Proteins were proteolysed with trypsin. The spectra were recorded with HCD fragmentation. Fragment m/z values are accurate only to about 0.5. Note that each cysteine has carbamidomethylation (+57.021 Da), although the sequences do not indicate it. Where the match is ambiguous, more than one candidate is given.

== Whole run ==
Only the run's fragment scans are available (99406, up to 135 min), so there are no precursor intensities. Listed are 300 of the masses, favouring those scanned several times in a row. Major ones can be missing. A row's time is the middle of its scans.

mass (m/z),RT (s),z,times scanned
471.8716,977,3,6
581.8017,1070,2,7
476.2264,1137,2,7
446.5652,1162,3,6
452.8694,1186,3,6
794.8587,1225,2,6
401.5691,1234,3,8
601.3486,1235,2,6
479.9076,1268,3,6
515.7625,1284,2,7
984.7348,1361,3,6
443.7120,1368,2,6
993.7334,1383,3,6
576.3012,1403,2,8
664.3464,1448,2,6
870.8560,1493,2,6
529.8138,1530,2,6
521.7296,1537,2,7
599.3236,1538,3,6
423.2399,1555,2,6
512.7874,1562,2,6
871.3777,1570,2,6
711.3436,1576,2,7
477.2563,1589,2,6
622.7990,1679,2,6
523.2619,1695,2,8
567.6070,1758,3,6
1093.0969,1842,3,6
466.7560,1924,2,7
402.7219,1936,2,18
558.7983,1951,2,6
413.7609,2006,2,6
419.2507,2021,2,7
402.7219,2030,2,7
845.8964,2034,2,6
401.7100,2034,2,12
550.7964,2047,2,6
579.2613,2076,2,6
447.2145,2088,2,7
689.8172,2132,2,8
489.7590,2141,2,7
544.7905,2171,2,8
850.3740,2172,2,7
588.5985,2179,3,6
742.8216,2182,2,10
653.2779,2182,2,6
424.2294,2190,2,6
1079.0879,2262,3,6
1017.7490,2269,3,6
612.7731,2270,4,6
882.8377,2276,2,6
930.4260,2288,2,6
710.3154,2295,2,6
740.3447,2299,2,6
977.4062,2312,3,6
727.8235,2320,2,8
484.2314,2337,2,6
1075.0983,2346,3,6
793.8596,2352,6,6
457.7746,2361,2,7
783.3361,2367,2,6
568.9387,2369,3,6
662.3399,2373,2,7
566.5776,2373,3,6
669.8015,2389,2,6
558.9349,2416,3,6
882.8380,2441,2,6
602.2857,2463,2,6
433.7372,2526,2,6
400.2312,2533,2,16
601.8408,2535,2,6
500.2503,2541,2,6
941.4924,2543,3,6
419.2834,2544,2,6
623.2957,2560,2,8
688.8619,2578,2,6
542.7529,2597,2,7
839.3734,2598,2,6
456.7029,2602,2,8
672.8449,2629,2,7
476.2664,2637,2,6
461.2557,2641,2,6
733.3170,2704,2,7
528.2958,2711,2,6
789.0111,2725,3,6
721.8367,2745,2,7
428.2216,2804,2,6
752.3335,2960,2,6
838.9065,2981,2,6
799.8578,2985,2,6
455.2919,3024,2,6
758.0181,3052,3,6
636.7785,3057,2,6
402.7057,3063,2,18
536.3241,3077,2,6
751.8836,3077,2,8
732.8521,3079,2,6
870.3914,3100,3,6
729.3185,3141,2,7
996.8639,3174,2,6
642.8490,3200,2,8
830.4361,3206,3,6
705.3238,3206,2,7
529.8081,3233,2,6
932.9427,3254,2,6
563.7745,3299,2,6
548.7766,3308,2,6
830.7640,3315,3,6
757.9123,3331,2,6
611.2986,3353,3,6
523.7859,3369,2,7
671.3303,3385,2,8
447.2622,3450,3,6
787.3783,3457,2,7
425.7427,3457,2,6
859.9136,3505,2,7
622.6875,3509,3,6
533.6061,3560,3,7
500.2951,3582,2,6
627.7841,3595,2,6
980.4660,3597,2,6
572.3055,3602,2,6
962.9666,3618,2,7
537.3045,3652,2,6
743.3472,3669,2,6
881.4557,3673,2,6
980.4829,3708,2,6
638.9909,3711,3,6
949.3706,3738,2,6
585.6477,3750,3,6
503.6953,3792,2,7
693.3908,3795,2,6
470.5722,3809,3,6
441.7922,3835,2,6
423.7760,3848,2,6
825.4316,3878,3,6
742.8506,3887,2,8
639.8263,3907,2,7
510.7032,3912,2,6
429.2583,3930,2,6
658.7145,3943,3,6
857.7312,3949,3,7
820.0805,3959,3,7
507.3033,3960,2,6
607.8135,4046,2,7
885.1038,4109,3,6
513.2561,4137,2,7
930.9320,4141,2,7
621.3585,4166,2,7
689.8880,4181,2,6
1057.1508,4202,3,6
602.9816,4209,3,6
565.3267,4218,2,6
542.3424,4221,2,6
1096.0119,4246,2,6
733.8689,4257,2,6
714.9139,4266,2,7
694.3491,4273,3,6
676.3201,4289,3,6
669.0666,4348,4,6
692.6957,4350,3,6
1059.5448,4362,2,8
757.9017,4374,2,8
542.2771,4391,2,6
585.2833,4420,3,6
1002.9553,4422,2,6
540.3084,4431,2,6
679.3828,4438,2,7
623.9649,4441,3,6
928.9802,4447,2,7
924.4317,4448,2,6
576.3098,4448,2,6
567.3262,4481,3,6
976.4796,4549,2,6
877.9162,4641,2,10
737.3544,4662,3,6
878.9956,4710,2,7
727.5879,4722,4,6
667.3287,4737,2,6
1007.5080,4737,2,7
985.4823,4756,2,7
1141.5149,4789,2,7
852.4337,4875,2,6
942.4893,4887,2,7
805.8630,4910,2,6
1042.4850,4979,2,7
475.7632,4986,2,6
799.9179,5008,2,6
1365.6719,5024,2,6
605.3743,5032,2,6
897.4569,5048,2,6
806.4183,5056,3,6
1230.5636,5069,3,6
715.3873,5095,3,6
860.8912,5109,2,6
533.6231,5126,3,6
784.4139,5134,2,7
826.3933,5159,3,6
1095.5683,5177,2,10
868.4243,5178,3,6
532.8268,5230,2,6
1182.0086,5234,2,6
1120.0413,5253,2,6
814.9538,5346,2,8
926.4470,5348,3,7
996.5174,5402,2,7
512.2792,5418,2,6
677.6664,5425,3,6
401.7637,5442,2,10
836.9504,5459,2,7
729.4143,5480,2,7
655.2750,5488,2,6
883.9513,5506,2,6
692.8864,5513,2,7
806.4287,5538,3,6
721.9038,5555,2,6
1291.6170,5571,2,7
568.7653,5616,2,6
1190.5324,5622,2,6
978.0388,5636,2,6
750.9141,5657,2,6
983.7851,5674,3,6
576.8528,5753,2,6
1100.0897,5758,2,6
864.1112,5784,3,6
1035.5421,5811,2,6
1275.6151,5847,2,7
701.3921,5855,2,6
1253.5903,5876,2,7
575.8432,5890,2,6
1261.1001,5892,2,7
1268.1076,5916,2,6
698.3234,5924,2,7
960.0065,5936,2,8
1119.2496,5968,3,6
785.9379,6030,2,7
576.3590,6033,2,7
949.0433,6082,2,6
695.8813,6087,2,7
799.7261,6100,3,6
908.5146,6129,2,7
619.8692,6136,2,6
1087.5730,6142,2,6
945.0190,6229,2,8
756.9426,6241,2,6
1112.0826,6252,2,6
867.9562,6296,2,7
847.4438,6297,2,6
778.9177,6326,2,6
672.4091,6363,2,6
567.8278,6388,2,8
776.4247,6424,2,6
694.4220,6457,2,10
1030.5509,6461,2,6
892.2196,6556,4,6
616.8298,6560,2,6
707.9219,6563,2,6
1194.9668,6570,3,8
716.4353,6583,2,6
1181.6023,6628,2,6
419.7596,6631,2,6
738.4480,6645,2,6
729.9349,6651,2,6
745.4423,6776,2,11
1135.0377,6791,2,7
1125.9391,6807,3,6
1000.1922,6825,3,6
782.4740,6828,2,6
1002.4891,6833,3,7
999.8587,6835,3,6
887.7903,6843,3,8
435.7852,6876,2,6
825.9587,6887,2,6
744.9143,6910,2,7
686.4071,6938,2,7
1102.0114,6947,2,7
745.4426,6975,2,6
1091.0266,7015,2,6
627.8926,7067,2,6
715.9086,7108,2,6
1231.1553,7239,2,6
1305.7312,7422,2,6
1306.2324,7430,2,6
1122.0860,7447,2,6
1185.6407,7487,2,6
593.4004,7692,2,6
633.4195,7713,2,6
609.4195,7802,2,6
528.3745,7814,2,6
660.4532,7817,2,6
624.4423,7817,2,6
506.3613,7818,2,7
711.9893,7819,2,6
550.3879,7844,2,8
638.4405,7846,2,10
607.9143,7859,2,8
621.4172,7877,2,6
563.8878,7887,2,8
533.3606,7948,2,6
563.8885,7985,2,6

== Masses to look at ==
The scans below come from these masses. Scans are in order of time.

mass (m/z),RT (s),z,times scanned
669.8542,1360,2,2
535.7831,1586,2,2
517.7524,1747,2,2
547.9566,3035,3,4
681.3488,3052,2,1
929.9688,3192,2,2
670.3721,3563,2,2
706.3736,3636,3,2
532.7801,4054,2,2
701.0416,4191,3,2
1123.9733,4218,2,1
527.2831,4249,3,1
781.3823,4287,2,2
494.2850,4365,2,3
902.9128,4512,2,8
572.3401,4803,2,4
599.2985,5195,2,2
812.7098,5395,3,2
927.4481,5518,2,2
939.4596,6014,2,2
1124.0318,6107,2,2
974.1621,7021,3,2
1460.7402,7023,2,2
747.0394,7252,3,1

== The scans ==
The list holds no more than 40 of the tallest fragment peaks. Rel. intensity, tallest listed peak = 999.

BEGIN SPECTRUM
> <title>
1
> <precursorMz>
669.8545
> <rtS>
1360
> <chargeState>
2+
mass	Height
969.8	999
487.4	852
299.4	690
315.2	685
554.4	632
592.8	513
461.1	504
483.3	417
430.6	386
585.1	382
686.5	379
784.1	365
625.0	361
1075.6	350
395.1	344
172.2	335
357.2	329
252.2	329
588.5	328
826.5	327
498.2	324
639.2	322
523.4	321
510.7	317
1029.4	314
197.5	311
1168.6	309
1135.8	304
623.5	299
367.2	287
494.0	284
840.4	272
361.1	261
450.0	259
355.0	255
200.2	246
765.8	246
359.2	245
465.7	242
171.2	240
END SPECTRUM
Match: VAQAADTQAPAPAK, very high, 99%
Fragment assignments: y10 at 969.8; b3 at 299.4; y3 at 315.2; y6 at 554.4; y5 at 483.3; y12++ at 585.1; y12 at 1168.6; y9++ at 450.0; y2-H2O at 200.2; b2 at 171.2

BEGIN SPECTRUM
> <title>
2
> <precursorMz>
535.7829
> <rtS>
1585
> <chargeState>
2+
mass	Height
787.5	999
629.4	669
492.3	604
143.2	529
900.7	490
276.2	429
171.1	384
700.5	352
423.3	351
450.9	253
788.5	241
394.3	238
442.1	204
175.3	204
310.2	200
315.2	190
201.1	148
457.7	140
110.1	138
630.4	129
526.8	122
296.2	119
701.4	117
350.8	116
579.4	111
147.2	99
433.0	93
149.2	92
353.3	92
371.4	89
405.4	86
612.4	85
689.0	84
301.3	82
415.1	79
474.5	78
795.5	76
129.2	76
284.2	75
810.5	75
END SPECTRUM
Match: GLLSAHSETR, very high, 99%
Fragment assignments: y7 at 787.5; y5 at 629.4; y4 at 492.3; a2 at 143.2; y8 at 900.7; y2 at 276.2; b2 at 171.1; y6 at 700.5; y8++ at 450.9; y7 M+1 at 788.5; y7++ at 394.3; y1 at 175.3; y5++ at 315.2; H immonium at 110.1; y5 M+1 at 630.4; precursor-H2O++ at 526.8; y6 M+1 at 701.4; y6++ at 350.8; b6 at 579.4; b4-H2O at 353.3; b4 at 371.4; y3 at 405.4; y5-NH3 at 612.4; y4-H2O at 474.5; b8 at 795.5; b3 at 284.2

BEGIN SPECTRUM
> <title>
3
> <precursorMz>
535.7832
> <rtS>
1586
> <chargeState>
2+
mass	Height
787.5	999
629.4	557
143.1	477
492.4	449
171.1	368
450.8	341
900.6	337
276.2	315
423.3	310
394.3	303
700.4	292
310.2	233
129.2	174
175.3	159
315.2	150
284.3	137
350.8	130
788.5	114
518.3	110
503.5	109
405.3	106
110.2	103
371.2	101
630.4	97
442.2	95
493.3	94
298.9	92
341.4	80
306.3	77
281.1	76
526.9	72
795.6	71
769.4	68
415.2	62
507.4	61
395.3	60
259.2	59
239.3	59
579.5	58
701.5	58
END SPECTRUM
Same precursor as scan 2 and at about the same time. The peaks in common include that scan's y5, y5++, y6, y6++, y7, y7++, y8 and y8++.
Match: GLLSAHSETR, very high, 99%
Fragment assignments: y7 at 787.5; y5 at 629.4; a2 at 143.1; y4 at 492.4; b2 at 171.1; y8++ at 450.8; y8 at 900.6; y2 at 276.2; y7++ at 394.3; y6 at 700.4; y1 at 175.3; y5++ at 315.2; b3 at 284.3; y6++ at 350.8; y7 M+1 at 788.5; y3 at 405.3; H immonium at 110.2; b4 at 371.2; y5 M+1 at 630.4; b5 at 442.2; y4 M+1 at 493.3; y5-H2O++ at 306.3; precursor-H2O++ at 526.9; b8 at 795.6; y7-H2O at 769.4; y9++ at 507.4; y2-NH3 at 259.2; b6 at 579.5; y6 M+1 at 701.5

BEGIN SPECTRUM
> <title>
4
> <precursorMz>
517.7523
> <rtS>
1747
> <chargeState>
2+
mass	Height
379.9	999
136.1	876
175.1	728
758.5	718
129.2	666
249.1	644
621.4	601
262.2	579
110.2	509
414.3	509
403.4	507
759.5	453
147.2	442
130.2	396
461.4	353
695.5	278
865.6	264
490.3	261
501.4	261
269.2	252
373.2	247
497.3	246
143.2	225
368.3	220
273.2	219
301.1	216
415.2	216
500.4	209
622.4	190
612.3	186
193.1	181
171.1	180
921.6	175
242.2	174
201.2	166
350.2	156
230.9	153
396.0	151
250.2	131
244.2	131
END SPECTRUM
Match: LYHMVEDK, very high, 99%
Fragment assignments: y6++ at 379.9; Y immonium at 136.1; y6 at 758.5; y1-H2O at 129.2; a2 at 249.1; y5 at 621.4; y2 at 262.2; H immonium at 110.2; b3 at 414.3; y6 M+1 at 759.5; y1 at 147.2; y7++ at 461.4; y4 at 490.3; y3-H2O at 373.2; b4++ at 273.2; y5 M+1 at 622.4; y7 at 921.6; y2-H2O at 244.2

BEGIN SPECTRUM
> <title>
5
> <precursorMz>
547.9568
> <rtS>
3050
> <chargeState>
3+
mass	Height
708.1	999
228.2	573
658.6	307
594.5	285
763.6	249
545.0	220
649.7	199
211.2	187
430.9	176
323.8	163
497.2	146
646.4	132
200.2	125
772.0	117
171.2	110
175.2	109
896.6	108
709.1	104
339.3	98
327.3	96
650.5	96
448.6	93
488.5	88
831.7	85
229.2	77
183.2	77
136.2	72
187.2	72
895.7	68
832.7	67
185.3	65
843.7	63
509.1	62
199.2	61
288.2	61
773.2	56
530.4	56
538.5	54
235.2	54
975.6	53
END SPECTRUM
Match: VQVQVIDVDEGRER, very high, 99%
Fragment assignments: y12++ at 708.1; b2 at 228.2; y11++ at 658.6; y10++ at 594.5; y9++ at 545.0; b2-NH3 at 211.2; y7++ at 430.9; y5++ at 323.8; y5 at 646.4; a2 at 200.2; y13++ at 772.0; y1 at 175.2; b3 at 327.3; y8++ at 488.5; y8 at 975.6

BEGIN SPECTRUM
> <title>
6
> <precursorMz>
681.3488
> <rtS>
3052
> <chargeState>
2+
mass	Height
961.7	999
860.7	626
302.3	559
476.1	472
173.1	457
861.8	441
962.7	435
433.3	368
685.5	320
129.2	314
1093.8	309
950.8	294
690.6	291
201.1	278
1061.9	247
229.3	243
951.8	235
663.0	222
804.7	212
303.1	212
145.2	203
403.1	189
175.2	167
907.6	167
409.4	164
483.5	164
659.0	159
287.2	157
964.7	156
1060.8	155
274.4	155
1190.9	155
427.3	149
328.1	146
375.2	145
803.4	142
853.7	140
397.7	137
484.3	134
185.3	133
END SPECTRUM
Match: TAEVTGLTADEVR, very high, 99%
Fragment assignments: y9 at 961.7; y8 at 860.7; b3 at 302.3; b2 at 173.1; y8 M+1 at 861.8; y9 M+1 at 962.7; y6 at 690.6; a2 at 145.2; y3 at 403.1; y1 at 175.2; y10 at 1060.8; y2 at 274.4; y7 at 803.4

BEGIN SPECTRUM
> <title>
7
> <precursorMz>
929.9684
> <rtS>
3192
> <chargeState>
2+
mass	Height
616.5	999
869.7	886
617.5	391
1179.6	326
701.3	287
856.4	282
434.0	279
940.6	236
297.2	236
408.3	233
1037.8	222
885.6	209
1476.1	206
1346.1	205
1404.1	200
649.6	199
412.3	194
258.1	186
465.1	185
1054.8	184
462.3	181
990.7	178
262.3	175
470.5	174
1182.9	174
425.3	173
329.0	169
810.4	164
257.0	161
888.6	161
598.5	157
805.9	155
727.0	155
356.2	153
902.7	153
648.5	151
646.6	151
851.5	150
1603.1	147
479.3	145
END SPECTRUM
Match: AGQGAEYQNAPGVPATSLK, high, 90%
Fragment assignments: y6 at 616.5; y9 at 869.7; y6 M+1 at 617.5; y10 at 940.6; b4-NH3 at 297.2; y11-NH3 at 1037.8; y13 at 1346.1; a7 at 649.6; y11 at 1054.8; b10 at 990.7; y12 at 1182.9; y6-H2O at 598.5; b9-NH3 at 902.7; y16 at 1603.1

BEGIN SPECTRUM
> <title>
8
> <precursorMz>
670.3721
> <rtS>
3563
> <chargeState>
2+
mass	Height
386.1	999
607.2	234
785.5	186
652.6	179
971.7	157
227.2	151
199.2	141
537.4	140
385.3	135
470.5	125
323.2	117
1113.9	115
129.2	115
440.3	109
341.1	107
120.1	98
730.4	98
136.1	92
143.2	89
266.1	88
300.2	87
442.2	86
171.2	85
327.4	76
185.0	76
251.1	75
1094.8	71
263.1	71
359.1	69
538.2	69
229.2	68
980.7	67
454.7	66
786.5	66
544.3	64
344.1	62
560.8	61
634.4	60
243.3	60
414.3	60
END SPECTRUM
Match: LLAAGETFPPPAR, very high, 99%
Fragment assignments: y7 at 785.5; y9 at 971.7; b2 at 227.2; a2 at 199.2; y5 at 537.4; y4 at 440.3; a4 at 341.1; F immonium at 120.1; b11 at 1094.8; y2-NH3 at 229.2; y7 M+1 at 786.5

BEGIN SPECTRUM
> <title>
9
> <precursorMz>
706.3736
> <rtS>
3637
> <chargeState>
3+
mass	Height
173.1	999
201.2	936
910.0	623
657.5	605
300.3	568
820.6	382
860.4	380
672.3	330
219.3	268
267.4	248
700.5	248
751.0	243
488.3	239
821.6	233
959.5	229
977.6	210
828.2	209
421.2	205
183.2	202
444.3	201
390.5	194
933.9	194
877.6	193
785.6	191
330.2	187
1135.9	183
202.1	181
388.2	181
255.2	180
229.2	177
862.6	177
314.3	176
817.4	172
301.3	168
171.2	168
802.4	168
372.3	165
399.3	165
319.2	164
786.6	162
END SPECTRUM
Match: SLVVM(ox)ATGGTGGHIYPAVATAK, very high, 99%
Fragment assignments: a2 at 173.1; b2 at 201.2; y19++ at 910.0; y7 at 657.5; b3 at 300.3; y8 at 820.6; y18++ at 860.4; y14++ at 672.3; y15++ or b7-H2O at 700.5; y16++ at 751.0; y8 M+1 at 821.6; b2-H2O at 183.2; y4 at 390.5; y9 or b10 at 933.9; b4 at 399.3; y3 at 319.2

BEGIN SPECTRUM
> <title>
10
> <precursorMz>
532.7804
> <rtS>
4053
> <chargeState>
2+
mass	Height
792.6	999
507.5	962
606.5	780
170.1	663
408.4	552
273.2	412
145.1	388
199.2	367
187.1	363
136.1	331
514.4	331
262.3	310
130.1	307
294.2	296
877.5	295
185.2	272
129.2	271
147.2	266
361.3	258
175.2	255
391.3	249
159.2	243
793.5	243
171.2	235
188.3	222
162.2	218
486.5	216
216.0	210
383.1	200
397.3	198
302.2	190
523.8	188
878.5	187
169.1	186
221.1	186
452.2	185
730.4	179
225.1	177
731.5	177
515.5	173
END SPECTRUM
Match: SGQWVVNFK, very high, 99%
Fragment assignments: y6 at 792.6; y4 at 507.5; y5 at 606.5; y3 at 408.4; b3 at 273.2; b2 at 145.1; y1-NH3 at 130.1; y2 at 294.2; y1-H2O at 129.2; y1 at 147.2; y3-NH3 at 391.3; W immonium at 159.2; y6 M+1 at 793.5; precursor-H2O++ at 523.8

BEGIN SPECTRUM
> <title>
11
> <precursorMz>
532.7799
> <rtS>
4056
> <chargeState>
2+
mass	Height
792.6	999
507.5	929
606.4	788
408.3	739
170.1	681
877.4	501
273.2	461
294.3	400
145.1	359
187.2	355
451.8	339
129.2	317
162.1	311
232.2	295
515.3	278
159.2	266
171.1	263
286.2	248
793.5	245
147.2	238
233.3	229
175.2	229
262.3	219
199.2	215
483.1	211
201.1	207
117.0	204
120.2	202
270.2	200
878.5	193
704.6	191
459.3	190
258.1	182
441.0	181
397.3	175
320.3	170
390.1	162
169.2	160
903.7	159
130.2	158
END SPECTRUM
The same precursor as scan 10 and at about the same time. Recurring here: scan 10's b2, b3, y1, y2, y3, y4, y5 and y6.
Match: SGQWVVNFK, very high, 99%
Fragment assignments: y6 at 792.6; y4 at 507.5; y5 at 606.4; y3 at 408.3; b3 at 273.2; y2 at 294.3; b2 at 145.1; y1-H2O at 129.2; W immonium at 159.2; y6 M+1 at 793.5; y1 at 147.2; a2 at 117.0; F immonium at 120.2; b4 at 459.3

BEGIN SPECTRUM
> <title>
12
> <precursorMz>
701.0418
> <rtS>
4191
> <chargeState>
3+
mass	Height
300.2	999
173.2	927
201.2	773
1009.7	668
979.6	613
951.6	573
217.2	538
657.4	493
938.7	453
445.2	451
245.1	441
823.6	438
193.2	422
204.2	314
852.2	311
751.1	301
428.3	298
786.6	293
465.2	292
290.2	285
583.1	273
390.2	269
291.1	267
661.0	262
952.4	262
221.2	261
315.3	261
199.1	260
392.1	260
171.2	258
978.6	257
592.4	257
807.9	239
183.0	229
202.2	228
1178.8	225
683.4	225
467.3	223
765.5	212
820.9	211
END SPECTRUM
Against scan 9, the neutral mass is about 16.00 Da lighter. The peaks in common include scan 9's b2, b3, y4, y7 and y16++. Shifted by that mass, divided by the ion's charge: that scan's y18++ to 852.2.
Match: SLVVMATGGTGGHIYPAVATAK, very high, 99%
Fragment assignments: b3 at 300.2; a2 at 173.2; b2 at 201.2; y7 at 657.4; y5++ at 245.1; y18++ at 852.2; y16++ at 751.1; y17++ at 786.6; y4 at 390.2; b2-H2O at 183.0; y9++ or y15+++ at 467.3

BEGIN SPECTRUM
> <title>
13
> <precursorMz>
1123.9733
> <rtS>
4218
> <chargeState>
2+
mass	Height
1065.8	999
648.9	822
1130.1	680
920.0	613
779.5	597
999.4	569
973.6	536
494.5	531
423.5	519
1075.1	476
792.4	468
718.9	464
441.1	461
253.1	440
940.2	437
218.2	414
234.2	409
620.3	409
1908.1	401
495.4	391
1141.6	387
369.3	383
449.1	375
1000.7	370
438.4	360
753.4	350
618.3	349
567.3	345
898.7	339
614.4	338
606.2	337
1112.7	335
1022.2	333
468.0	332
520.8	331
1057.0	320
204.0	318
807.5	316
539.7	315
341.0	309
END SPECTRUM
Match: unknown

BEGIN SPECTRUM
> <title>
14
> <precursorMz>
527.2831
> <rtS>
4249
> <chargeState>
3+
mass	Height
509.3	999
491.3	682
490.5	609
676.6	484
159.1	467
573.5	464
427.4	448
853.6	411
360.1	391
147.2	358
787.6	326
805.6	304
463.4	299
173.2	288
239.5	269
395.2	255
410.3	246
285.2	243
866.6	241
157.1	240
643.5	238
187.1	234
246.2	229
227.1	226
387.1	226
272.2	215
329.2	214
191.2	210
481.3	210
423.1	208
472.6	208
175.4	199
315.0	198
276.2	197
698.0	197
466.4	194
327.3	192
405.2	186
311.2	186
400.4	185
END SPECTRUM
Match: FKGDDIVDTVTLTR, low, 45%
Fragment assignments: y9++ at 509.3; y4 at 490.5; b6 at 676.6; y7 at 805.6; y1 at 175.4; y2 or b2 at 276.2

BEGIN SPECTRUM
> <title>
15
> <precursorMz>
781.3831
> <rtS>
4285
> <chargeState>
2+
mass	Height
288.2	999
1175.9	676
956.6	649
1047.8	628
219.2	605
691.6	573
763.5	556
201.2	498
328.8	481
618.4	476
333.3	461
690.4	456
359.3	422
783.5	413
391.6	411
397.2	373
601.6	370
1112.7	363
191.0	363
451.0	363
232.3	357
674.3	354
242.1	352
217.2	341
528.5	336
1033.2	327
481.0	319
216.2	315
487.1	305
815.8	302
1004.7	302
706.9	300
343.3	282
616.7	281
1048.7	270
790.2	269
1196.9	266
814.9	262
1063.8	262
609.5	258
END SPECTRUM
Match: SEAVQDIQTAWTGR, very high, 99%
Fragment assignments: b3 at 288.2; y10 at 1175.9; y9 at 1047.8; y6 at 691.6; y3 at 333.3; y2 at 232.3; b2 at 217.2; y9 M+1 at 1048.7

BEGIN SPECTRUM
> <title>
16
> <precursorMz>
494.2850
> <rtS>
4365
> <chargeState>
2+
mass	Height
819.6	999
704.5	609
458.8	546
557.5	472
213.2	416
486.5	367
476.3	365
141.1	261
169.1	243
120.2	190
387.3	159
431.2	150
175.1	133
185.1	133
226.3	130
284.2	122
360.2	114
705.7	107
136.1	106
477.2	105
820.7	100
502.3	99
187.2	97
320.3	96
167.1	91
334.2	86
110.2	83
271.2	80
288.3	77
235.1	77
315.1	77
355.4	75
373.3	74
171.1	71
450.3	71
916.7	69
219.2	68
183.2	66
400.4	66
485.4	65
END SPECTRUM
Match: APDFAVVLR, very high, 99%
Fragment assignments: y7 at 819.6; y6 at 704.5; y8++ at 458.8; y5 at 557.5; y4 at 486.5; a2 at 141.1; b2 at 169.1; F immonium at 120.2; y3 at 387.3; b4 at 431.2; y1 at 175.1; b3 at 284.2; y7 M+1 at 820.7; b5 at 502.3; y2-NH3 at 271.2; y2 at 288.3; y8 at 916.7; precursor-H2O++ at 485.4

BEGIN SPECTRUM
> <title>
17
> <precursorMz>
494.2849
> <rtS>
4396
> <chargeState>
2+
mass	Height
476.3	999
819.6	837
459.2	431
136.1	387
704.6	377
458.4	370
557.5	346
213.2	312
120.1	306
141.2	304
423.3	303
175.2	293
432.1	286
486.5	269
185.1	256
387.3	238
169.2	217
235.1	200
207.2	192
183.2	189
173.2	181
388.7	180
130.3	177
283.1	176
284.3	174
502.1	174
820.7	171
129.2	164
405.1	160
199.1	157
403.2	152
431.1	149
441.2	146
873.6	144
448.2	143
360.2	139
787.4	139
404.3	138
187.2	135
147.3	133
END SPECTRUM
The same precursor as scan 16. Recurring here: scan 16's b2, y1, y3, y4, y5, y6, y7 and y8++.
Match: APDFAVVLR, very high, 99%
Fragment assignments: y7 at 819.6; y8++ at 459.2; y6 at 704.6; y5 at 557.5; F immonium at 120.1; a2 at 141.2; y1 at 175.2; y4 at 486.5; y3 at 387.3; b2 at 169.2; y7 M+1 at 820.7

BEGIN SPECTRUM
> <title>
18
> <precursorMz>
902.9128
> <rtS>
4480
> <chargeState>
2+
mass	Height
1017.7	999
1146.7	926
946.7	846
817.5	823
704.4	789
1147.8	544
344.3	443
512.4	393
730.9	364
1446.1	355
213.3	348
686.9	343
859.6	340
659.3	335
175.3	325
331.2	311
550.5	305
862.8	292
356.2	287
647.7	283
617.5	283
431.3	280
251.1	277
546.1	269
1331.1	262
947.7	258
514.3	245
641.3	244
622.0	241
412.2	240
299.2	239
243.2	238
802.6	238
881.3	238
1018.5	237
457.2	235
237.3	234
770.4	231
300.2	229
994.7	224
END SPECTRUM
Match: ETEDALEAEISGENAAR, very high, 99%
Fragment assignments: y10 at 1017.7; y11 at 1146.7; y9 at 946.7; y8 at 817.5; y7 at 704.4; y11 M+1 at 1147.8; y14 at 1446.1; b2-H2O at 213.3; b8 at 859.6; b6 at 659.3; y1 at 175.3; y6 at 617.5; y4 at 431.3; b5 at 546.1; y9 M+1 at 947.7; b6-H2O at 641.3; y3-H2O at 299.2; b4-H2O at 457.2; b7-H2O at 770.4

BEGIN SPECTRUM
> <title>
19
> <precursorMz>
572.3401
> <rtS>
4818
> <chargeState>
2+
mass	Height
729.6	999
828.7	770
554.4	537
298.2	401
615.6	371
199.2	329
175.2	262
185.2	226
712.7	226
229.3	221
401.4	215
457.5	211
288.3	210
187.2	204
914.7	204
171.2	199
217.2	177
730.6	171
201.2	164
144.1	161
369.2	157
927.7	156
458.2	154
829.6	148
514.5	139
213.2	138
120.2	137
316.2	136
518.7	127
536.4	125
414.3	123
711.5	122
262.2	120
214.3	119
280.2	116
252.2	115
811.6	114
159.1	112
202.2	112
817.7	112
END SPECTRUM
Match: ESVVNTLLLR, very high, 99%
Fragment assignments: y6 at 729.6; y7 at 828.7; b3-H2O at 298.2; y5 at 615.6; b2-H2O at 199.2; y1 at 175.2; y3 at 401.4; y2 or a3 at 288.3; b2 at 217.2; y6 M+1 at 730.6; y8 at 927.7; y7 M+1 at 829.6; y4 at 514.5; b3 at 316.2; y6-H2O at 711.5

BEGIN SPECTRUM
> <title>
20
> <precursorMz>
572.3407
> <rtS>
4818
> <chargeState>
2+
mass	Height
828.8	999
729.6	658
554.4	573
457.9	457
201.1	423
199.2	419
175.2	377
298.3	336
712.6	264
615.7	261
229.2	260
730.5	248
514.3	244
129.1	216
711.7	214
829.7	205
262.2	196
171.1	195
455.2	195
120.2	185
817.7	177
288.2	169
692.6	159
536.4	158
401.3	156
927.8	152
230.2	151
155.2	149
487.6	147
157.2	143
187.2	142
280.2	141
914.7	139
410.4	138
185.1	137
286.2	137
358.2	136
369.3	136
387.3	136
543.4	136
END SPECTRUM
The same precursor as scan 19 and at about the same time. The peaks in common include scan 19's y1, y3, y4, y5, y6, y7 and y8.
Match: ESVVNTLLLR, very high, 99%
Fragment assignments: y7 at 828.8; y6 at 729.6; b2-H2O at 199.2; y1 at 175.2; b3-H2O at 298.3; y6-NH3 at 712.6; y5 at 615.7; y6 M+1 at 730.5; y4 at 514.3; y7 M+1 at 829.7; y2 or a3 at 288.2; y3 at 401.3; y8 at 927.8; y1-H2O at 157.2; a4 at 387.3

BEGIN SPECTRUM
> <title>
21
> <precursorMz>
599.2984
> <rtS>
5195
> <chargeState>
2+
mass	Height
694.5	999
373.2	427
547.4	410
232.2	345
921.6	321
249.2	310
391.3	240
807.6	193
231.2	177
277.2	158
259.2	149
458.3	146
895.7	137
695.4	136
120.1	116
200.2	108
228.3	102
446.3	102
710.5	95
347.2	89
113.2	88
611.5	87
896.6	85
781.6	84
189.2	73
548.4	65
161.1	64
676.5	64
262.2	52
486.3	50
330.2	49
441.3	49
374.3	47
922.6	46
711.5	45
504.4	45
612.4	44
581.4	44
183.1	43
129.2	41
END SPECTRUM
Match: EFNIFTVDGR, very high, 99%
Fragment assignments: y6 at 694.5; b3-H2O at 373.2; y5 at 547.4; y2 at 232.2; y8 at 921.6; a2 at 249.2; b3 at 391.3; y7 at 807.6; b2 at 277.2; b2-H2O at 259.2; y6 M+1 at 695.4; F immonium at 120.1; y4 at 446.3; y3 at 347.2; y5 M+1 at 548.4; y6-H2O at 676.5; b4-H2O at 486.3; y3-NH3 at 330.2; y8 M+1 at 922.6; b4 at 504.4

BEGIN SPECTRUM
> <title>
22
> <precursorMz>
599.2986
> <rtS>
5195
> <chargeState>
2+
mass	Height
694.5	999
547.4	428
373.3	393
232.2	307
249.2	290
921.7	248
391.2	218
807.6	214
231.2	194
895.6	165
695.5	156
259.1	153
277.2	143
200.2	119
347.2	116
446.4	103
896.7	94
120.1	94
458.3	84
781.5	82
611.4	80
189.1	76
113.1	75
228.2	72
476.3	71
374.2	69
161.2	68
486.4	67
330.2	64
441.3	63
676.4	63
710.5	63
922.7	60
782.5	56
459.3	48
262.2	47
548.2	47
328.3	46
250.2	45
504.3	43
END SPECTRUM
Same precursor as scan 21 and at about the same time. Shared peaks include that scan's b4, y2, y3, y4, y5, y6, y7 and y8.
Match: EFNIFTVDGR, very high, 99%
Fragment assignments: y6 at 694.5; y5 at 547.4; b3-H2O at 373.3; y2 at 232.2; a2 at 249.2; y8 at 921.7; b3 at 391.2; y7 at 807.6; y6 M+1 at 695.5; b2-H2O at 259.1; b2 at 277.2; y3 at 347.2; y4 at 446.4; F immonium at 120.1; a4 at 476.3; b4-H2O at 486.4; y3-NH3 at 330.2; y6-H2O at 676.4; y8 M+1 at 922.7; y5 M+1 at 548.2; b4 at 504.3

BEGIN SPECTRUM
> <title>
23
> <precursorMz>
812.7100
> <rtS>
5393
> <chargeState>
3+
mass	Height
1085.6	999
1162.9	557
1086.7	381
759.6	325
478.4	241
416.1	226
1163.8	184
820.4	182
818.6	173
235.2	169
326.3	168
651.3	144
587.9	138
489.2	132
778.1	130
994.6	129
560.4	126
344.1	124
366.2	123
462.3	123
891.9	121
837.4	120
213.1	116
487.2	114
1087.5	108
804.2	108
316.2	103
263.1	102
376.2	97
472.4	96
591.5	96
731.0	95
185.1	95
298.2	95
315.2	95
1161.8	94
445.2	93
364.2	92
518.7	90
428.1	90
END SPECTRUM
Match: IEM(ox)NFLPDIYVPCEVCHGAR, low, 60%
Fragment assignments: y9 at 1085.6; y9 M+1 at 1086.7; b5 at 651.3; b4-NH3 at 487.2; y12++ at 731.0

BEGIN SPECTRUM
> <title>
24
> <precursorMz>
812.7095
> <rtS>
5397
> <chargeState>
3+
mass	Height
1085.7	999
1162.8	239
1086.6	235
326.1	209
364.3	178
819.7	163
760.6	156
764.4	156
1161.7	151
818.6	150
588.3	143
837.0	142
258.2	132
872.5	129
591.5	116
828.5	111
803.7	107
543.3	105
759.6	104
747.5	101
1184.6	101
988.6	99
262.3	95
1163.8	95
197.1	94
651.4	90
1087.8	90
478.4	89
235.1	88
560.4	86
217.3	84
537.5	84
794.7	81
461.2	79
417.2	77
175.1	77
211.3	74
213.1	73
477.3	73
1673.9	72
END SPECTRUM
Match: IEM(ox)NFLPDIYVPCEVCHGAR, high, 90%
Fragment assignments: y9 at 1085.7; y9 M+1 at 1086.6; b6 at 764.4; y14++ at 837.0; y7 at 828.5; y9++ at 543.3; b6-NH3 at 747.5; y10 at 1184.6; y8 at 988.6; b5 at 651.4; y1 at 175.1

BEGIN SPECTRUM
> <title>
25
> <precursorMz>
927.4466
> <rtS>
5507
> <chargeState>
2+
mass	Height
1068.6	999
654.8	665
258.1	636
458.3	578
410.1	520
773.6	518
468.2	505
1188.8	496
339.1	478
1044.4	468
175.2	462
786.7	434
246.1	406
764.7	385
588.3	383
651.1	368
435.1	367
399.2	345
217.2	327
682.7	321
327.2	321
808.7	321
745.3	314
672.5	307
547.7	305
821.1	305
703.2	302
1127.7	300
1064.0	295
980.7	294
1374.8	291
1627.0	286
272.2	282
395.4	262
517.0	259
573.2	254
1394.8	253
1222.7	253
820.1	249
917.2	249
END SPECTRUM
Match: AWTDALQSNGLTDASFR picked at isotope +1, low, 40%
Fragment assignments: y12++ at 654.8; b2 at 258.1; b10 at 1044.4; y1 at 175.2; y9 at 980.7

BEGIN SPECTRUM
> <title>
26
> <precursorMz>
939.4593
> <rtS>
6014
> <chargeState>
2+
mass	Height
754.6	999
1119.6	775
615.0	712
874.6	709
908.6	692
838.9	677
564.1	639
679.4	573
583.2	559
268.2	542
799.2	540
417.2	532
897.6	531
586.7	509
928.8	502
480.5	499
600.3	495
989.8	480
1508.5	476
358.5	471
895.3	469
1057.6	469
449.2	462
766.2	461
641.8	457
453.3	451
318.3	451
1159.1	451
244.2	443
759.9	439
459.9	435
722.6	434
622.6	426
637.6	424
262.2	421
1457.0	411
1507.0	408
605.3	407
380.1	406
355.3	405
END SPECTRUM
Match: LEEPGYEADDVIASLTR, high, 90%
Fragment assignments: b10 at 1119.6; y8 at 874.6; y9 at 989.8; y14 at 1507.0

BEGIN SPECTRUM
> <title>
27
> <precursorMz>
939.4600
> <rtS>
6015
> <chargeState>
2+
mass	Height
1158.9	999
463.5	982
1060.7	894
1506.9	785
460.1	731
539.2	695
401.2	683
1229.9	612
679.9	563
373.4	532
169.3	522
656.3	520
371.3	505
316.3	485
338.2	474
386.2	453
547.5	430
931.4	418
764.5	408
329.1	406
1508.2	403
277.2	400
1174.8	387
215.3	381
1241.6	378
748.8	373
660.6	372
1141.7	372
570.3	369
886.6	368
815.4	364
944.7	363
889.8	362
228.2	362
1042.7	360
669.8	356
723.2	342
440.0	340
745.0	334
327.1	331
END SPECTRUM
Match: LEEPGYEADDVIASLTR, high, 90%
Fragment assignments: y10 at 1060.7; y14 at 1506.9; y5 at 547.5; a2 at 215.3; y6 at 660.6

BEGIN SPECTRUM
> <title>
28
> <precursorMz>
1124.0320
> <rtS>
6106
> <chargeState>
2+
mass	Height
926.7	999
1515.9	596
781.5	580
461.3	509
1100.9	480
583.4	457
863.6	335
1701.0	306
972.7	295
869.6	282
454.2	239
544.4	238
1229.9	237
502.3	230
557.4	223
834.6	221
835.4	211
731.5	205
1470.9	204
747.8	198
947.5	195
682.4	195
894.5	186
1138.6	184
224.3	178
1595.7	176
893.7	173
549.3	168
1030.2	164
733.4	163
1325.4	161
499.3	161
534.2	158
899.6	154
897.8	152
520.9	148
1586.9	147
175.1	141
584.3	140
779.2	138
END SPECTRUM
Match: ATDFLLANTAEVDSYDAFQR, high, 90%
Fragment assignments: y13 at 1515.9; y9 at 1100.9; y7-NH3 at 869.6; y10 or b12-NH3 at 1229.9; b9 at 947.5; y14 at 1586.9; y1 at 175.1

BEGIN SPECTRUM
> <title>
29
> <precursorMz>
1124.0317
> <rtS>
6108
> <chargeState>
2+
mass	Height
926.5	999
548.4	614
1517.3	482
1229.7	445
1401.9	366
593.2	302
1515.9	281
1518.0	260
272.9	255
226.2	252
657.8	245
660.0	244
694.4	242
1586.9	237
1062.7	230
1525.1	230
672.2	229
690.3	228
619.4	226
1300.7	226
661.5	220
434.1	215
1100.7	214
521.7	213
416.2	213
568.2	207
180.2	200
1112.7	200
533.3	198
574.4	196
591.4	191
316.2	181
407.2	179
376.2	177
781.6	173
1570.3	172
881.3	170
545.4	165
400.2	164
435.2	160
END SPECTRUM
Same precursor as scan 28 and at about the same time. Recurring here: scan 28's y9, y13 and y14.
Match: ATDFLLANTAEVDSYDAFQR, high, 90%
Fragment assignments: b5 at 548.4; y10 at 1229.7; y12 at 1401.9; y13 at 1515.9; y14 at 1586.9; y5-NH3 at 619.4; y11 at 1300.7; b6 at 661.5; y9 at 1100.7; y4 at 521.7; a4 at 407.2; y6-H2O at 781.6

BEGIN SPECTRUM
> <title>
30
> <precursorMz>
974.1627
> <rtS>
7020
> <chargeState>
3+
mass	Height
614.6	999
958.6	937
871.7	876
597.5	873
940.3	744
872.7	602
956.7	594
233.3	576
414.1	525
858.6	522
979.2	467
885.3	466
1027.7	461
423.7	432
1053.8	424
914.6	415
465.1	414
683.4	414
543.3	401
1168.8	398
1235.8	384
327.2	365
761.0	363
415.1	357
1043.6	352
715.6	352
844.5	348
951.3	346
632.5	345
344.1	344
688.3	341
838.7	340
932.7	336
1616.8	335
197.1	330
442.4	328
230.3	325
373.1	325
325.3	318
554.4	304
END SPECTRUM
Match: YEVNPAYVEQLEAAGLTISGVTPGVEGR picked at isotope +1, low, 60%
Fragment assignments: y6 at 614.6; y10 at 958.6; y9 at 871.7; y9 M+1 at 872.7; b20++ at 1053.8; y7 at 715.6

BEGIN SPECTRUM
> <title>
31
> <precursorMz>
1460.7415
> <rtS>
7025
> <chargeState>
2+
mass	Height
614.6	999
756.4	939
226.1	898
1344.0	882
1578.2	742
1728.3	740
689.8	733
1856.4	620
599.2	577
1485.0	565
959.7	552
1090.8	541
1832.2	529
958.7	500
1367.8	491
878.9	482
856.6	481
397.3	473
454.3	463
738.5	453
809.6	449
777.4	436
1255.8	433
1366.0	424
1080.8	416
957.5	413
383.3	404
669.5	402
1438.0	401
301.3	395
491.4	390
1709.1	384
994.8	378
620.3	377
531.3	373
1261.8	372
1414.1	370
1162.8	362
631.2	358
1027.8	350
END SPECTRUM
Match: YEVNPAYVEQLEAAGLTISGVTPGVEGR picked at isotope +1, low, 55%
Fragment assignments: y6 at 614.6; y16 at 1485.0; y10 at 958.7; y15 at 1414.1

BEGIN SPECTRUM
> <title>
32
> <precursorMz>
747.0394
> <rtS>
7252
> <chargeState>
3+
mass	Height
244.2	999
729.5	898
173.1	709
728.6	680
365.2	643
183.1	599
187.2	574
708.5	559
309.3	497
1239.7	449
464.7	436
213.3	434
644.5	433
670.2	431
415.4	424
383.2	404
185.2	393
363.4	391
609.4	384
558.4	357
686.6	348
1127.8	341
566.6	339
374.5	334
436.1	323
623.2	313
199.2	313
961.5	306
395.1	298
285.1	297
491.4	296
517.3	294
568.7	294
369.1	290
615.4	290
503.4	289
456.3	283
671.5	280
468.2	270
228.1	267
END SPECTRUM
Match: DGAFPLLADVITSDDPM(ox)VAFK picked at isotope +1, low, 60%
Fragment assignments: b3 at 244.2; b2 at 173.1; y3 at 365.2; y6 at 708.5; y11 at 1239.7; y12++ at 670.2; b10-H2O++ at 491.4

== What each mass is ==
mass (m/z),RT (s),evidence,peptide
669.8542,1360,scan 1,VAQAADTQAPAPAK
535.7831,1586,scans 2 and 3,GLLSAHSETR
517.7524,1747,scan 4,LYHMVEDK
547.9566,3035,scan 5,VQVQVIDVDEGRER
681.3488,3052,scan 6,TAEVTGLTADEVR
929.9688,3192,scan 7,AGQGAEYQNAPGVPATSLK
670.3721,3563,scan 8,LLAAGETFPPPAR
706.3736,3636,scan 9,SLVVM(ox)ATGGTGGHIYPAVATAK
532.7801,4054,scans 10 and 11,SGQWVVNFK
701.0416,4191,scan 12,SLVVMATGGTGGHIYPAVATAK
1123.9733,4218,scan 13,unknown
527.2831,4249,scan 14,FKGDDIVDTVTLTR (only a guess)
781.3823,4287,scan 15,SEAVQDIQTAWTGR
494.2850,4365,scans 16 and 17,APDFAVVLR
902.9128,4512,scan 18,ETEDALEAEISGENAAR
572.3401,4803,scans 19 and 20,ESVVNTLLLR
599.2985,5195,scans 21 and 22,EFNIFTVDGR
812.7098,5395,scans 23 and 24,IEM(ox)NFLPDIYVPCEVCHGAR
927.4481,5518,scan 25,AWTDALQSNGLTDASFR picked at isotope +1 (only a guess)
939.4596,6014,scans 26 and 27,LEEPGYEADDVIASLTR
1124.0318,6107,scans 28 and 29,ATDFLLANTAEVDSYDAFQR
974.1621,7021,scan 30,YEVNPAYVEQLEAAGLTISGVTPGVEGR picked at isotope +1 (uncertain)
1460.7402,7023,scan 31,YEVNPAYVEQLEAAGLTISGVTPGVEGR picked at isotope +1 (uncertain)
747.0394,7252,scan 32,DGAFPLLADVITSDDPM(ox)VAFK picked at isotope +1 (uncertain)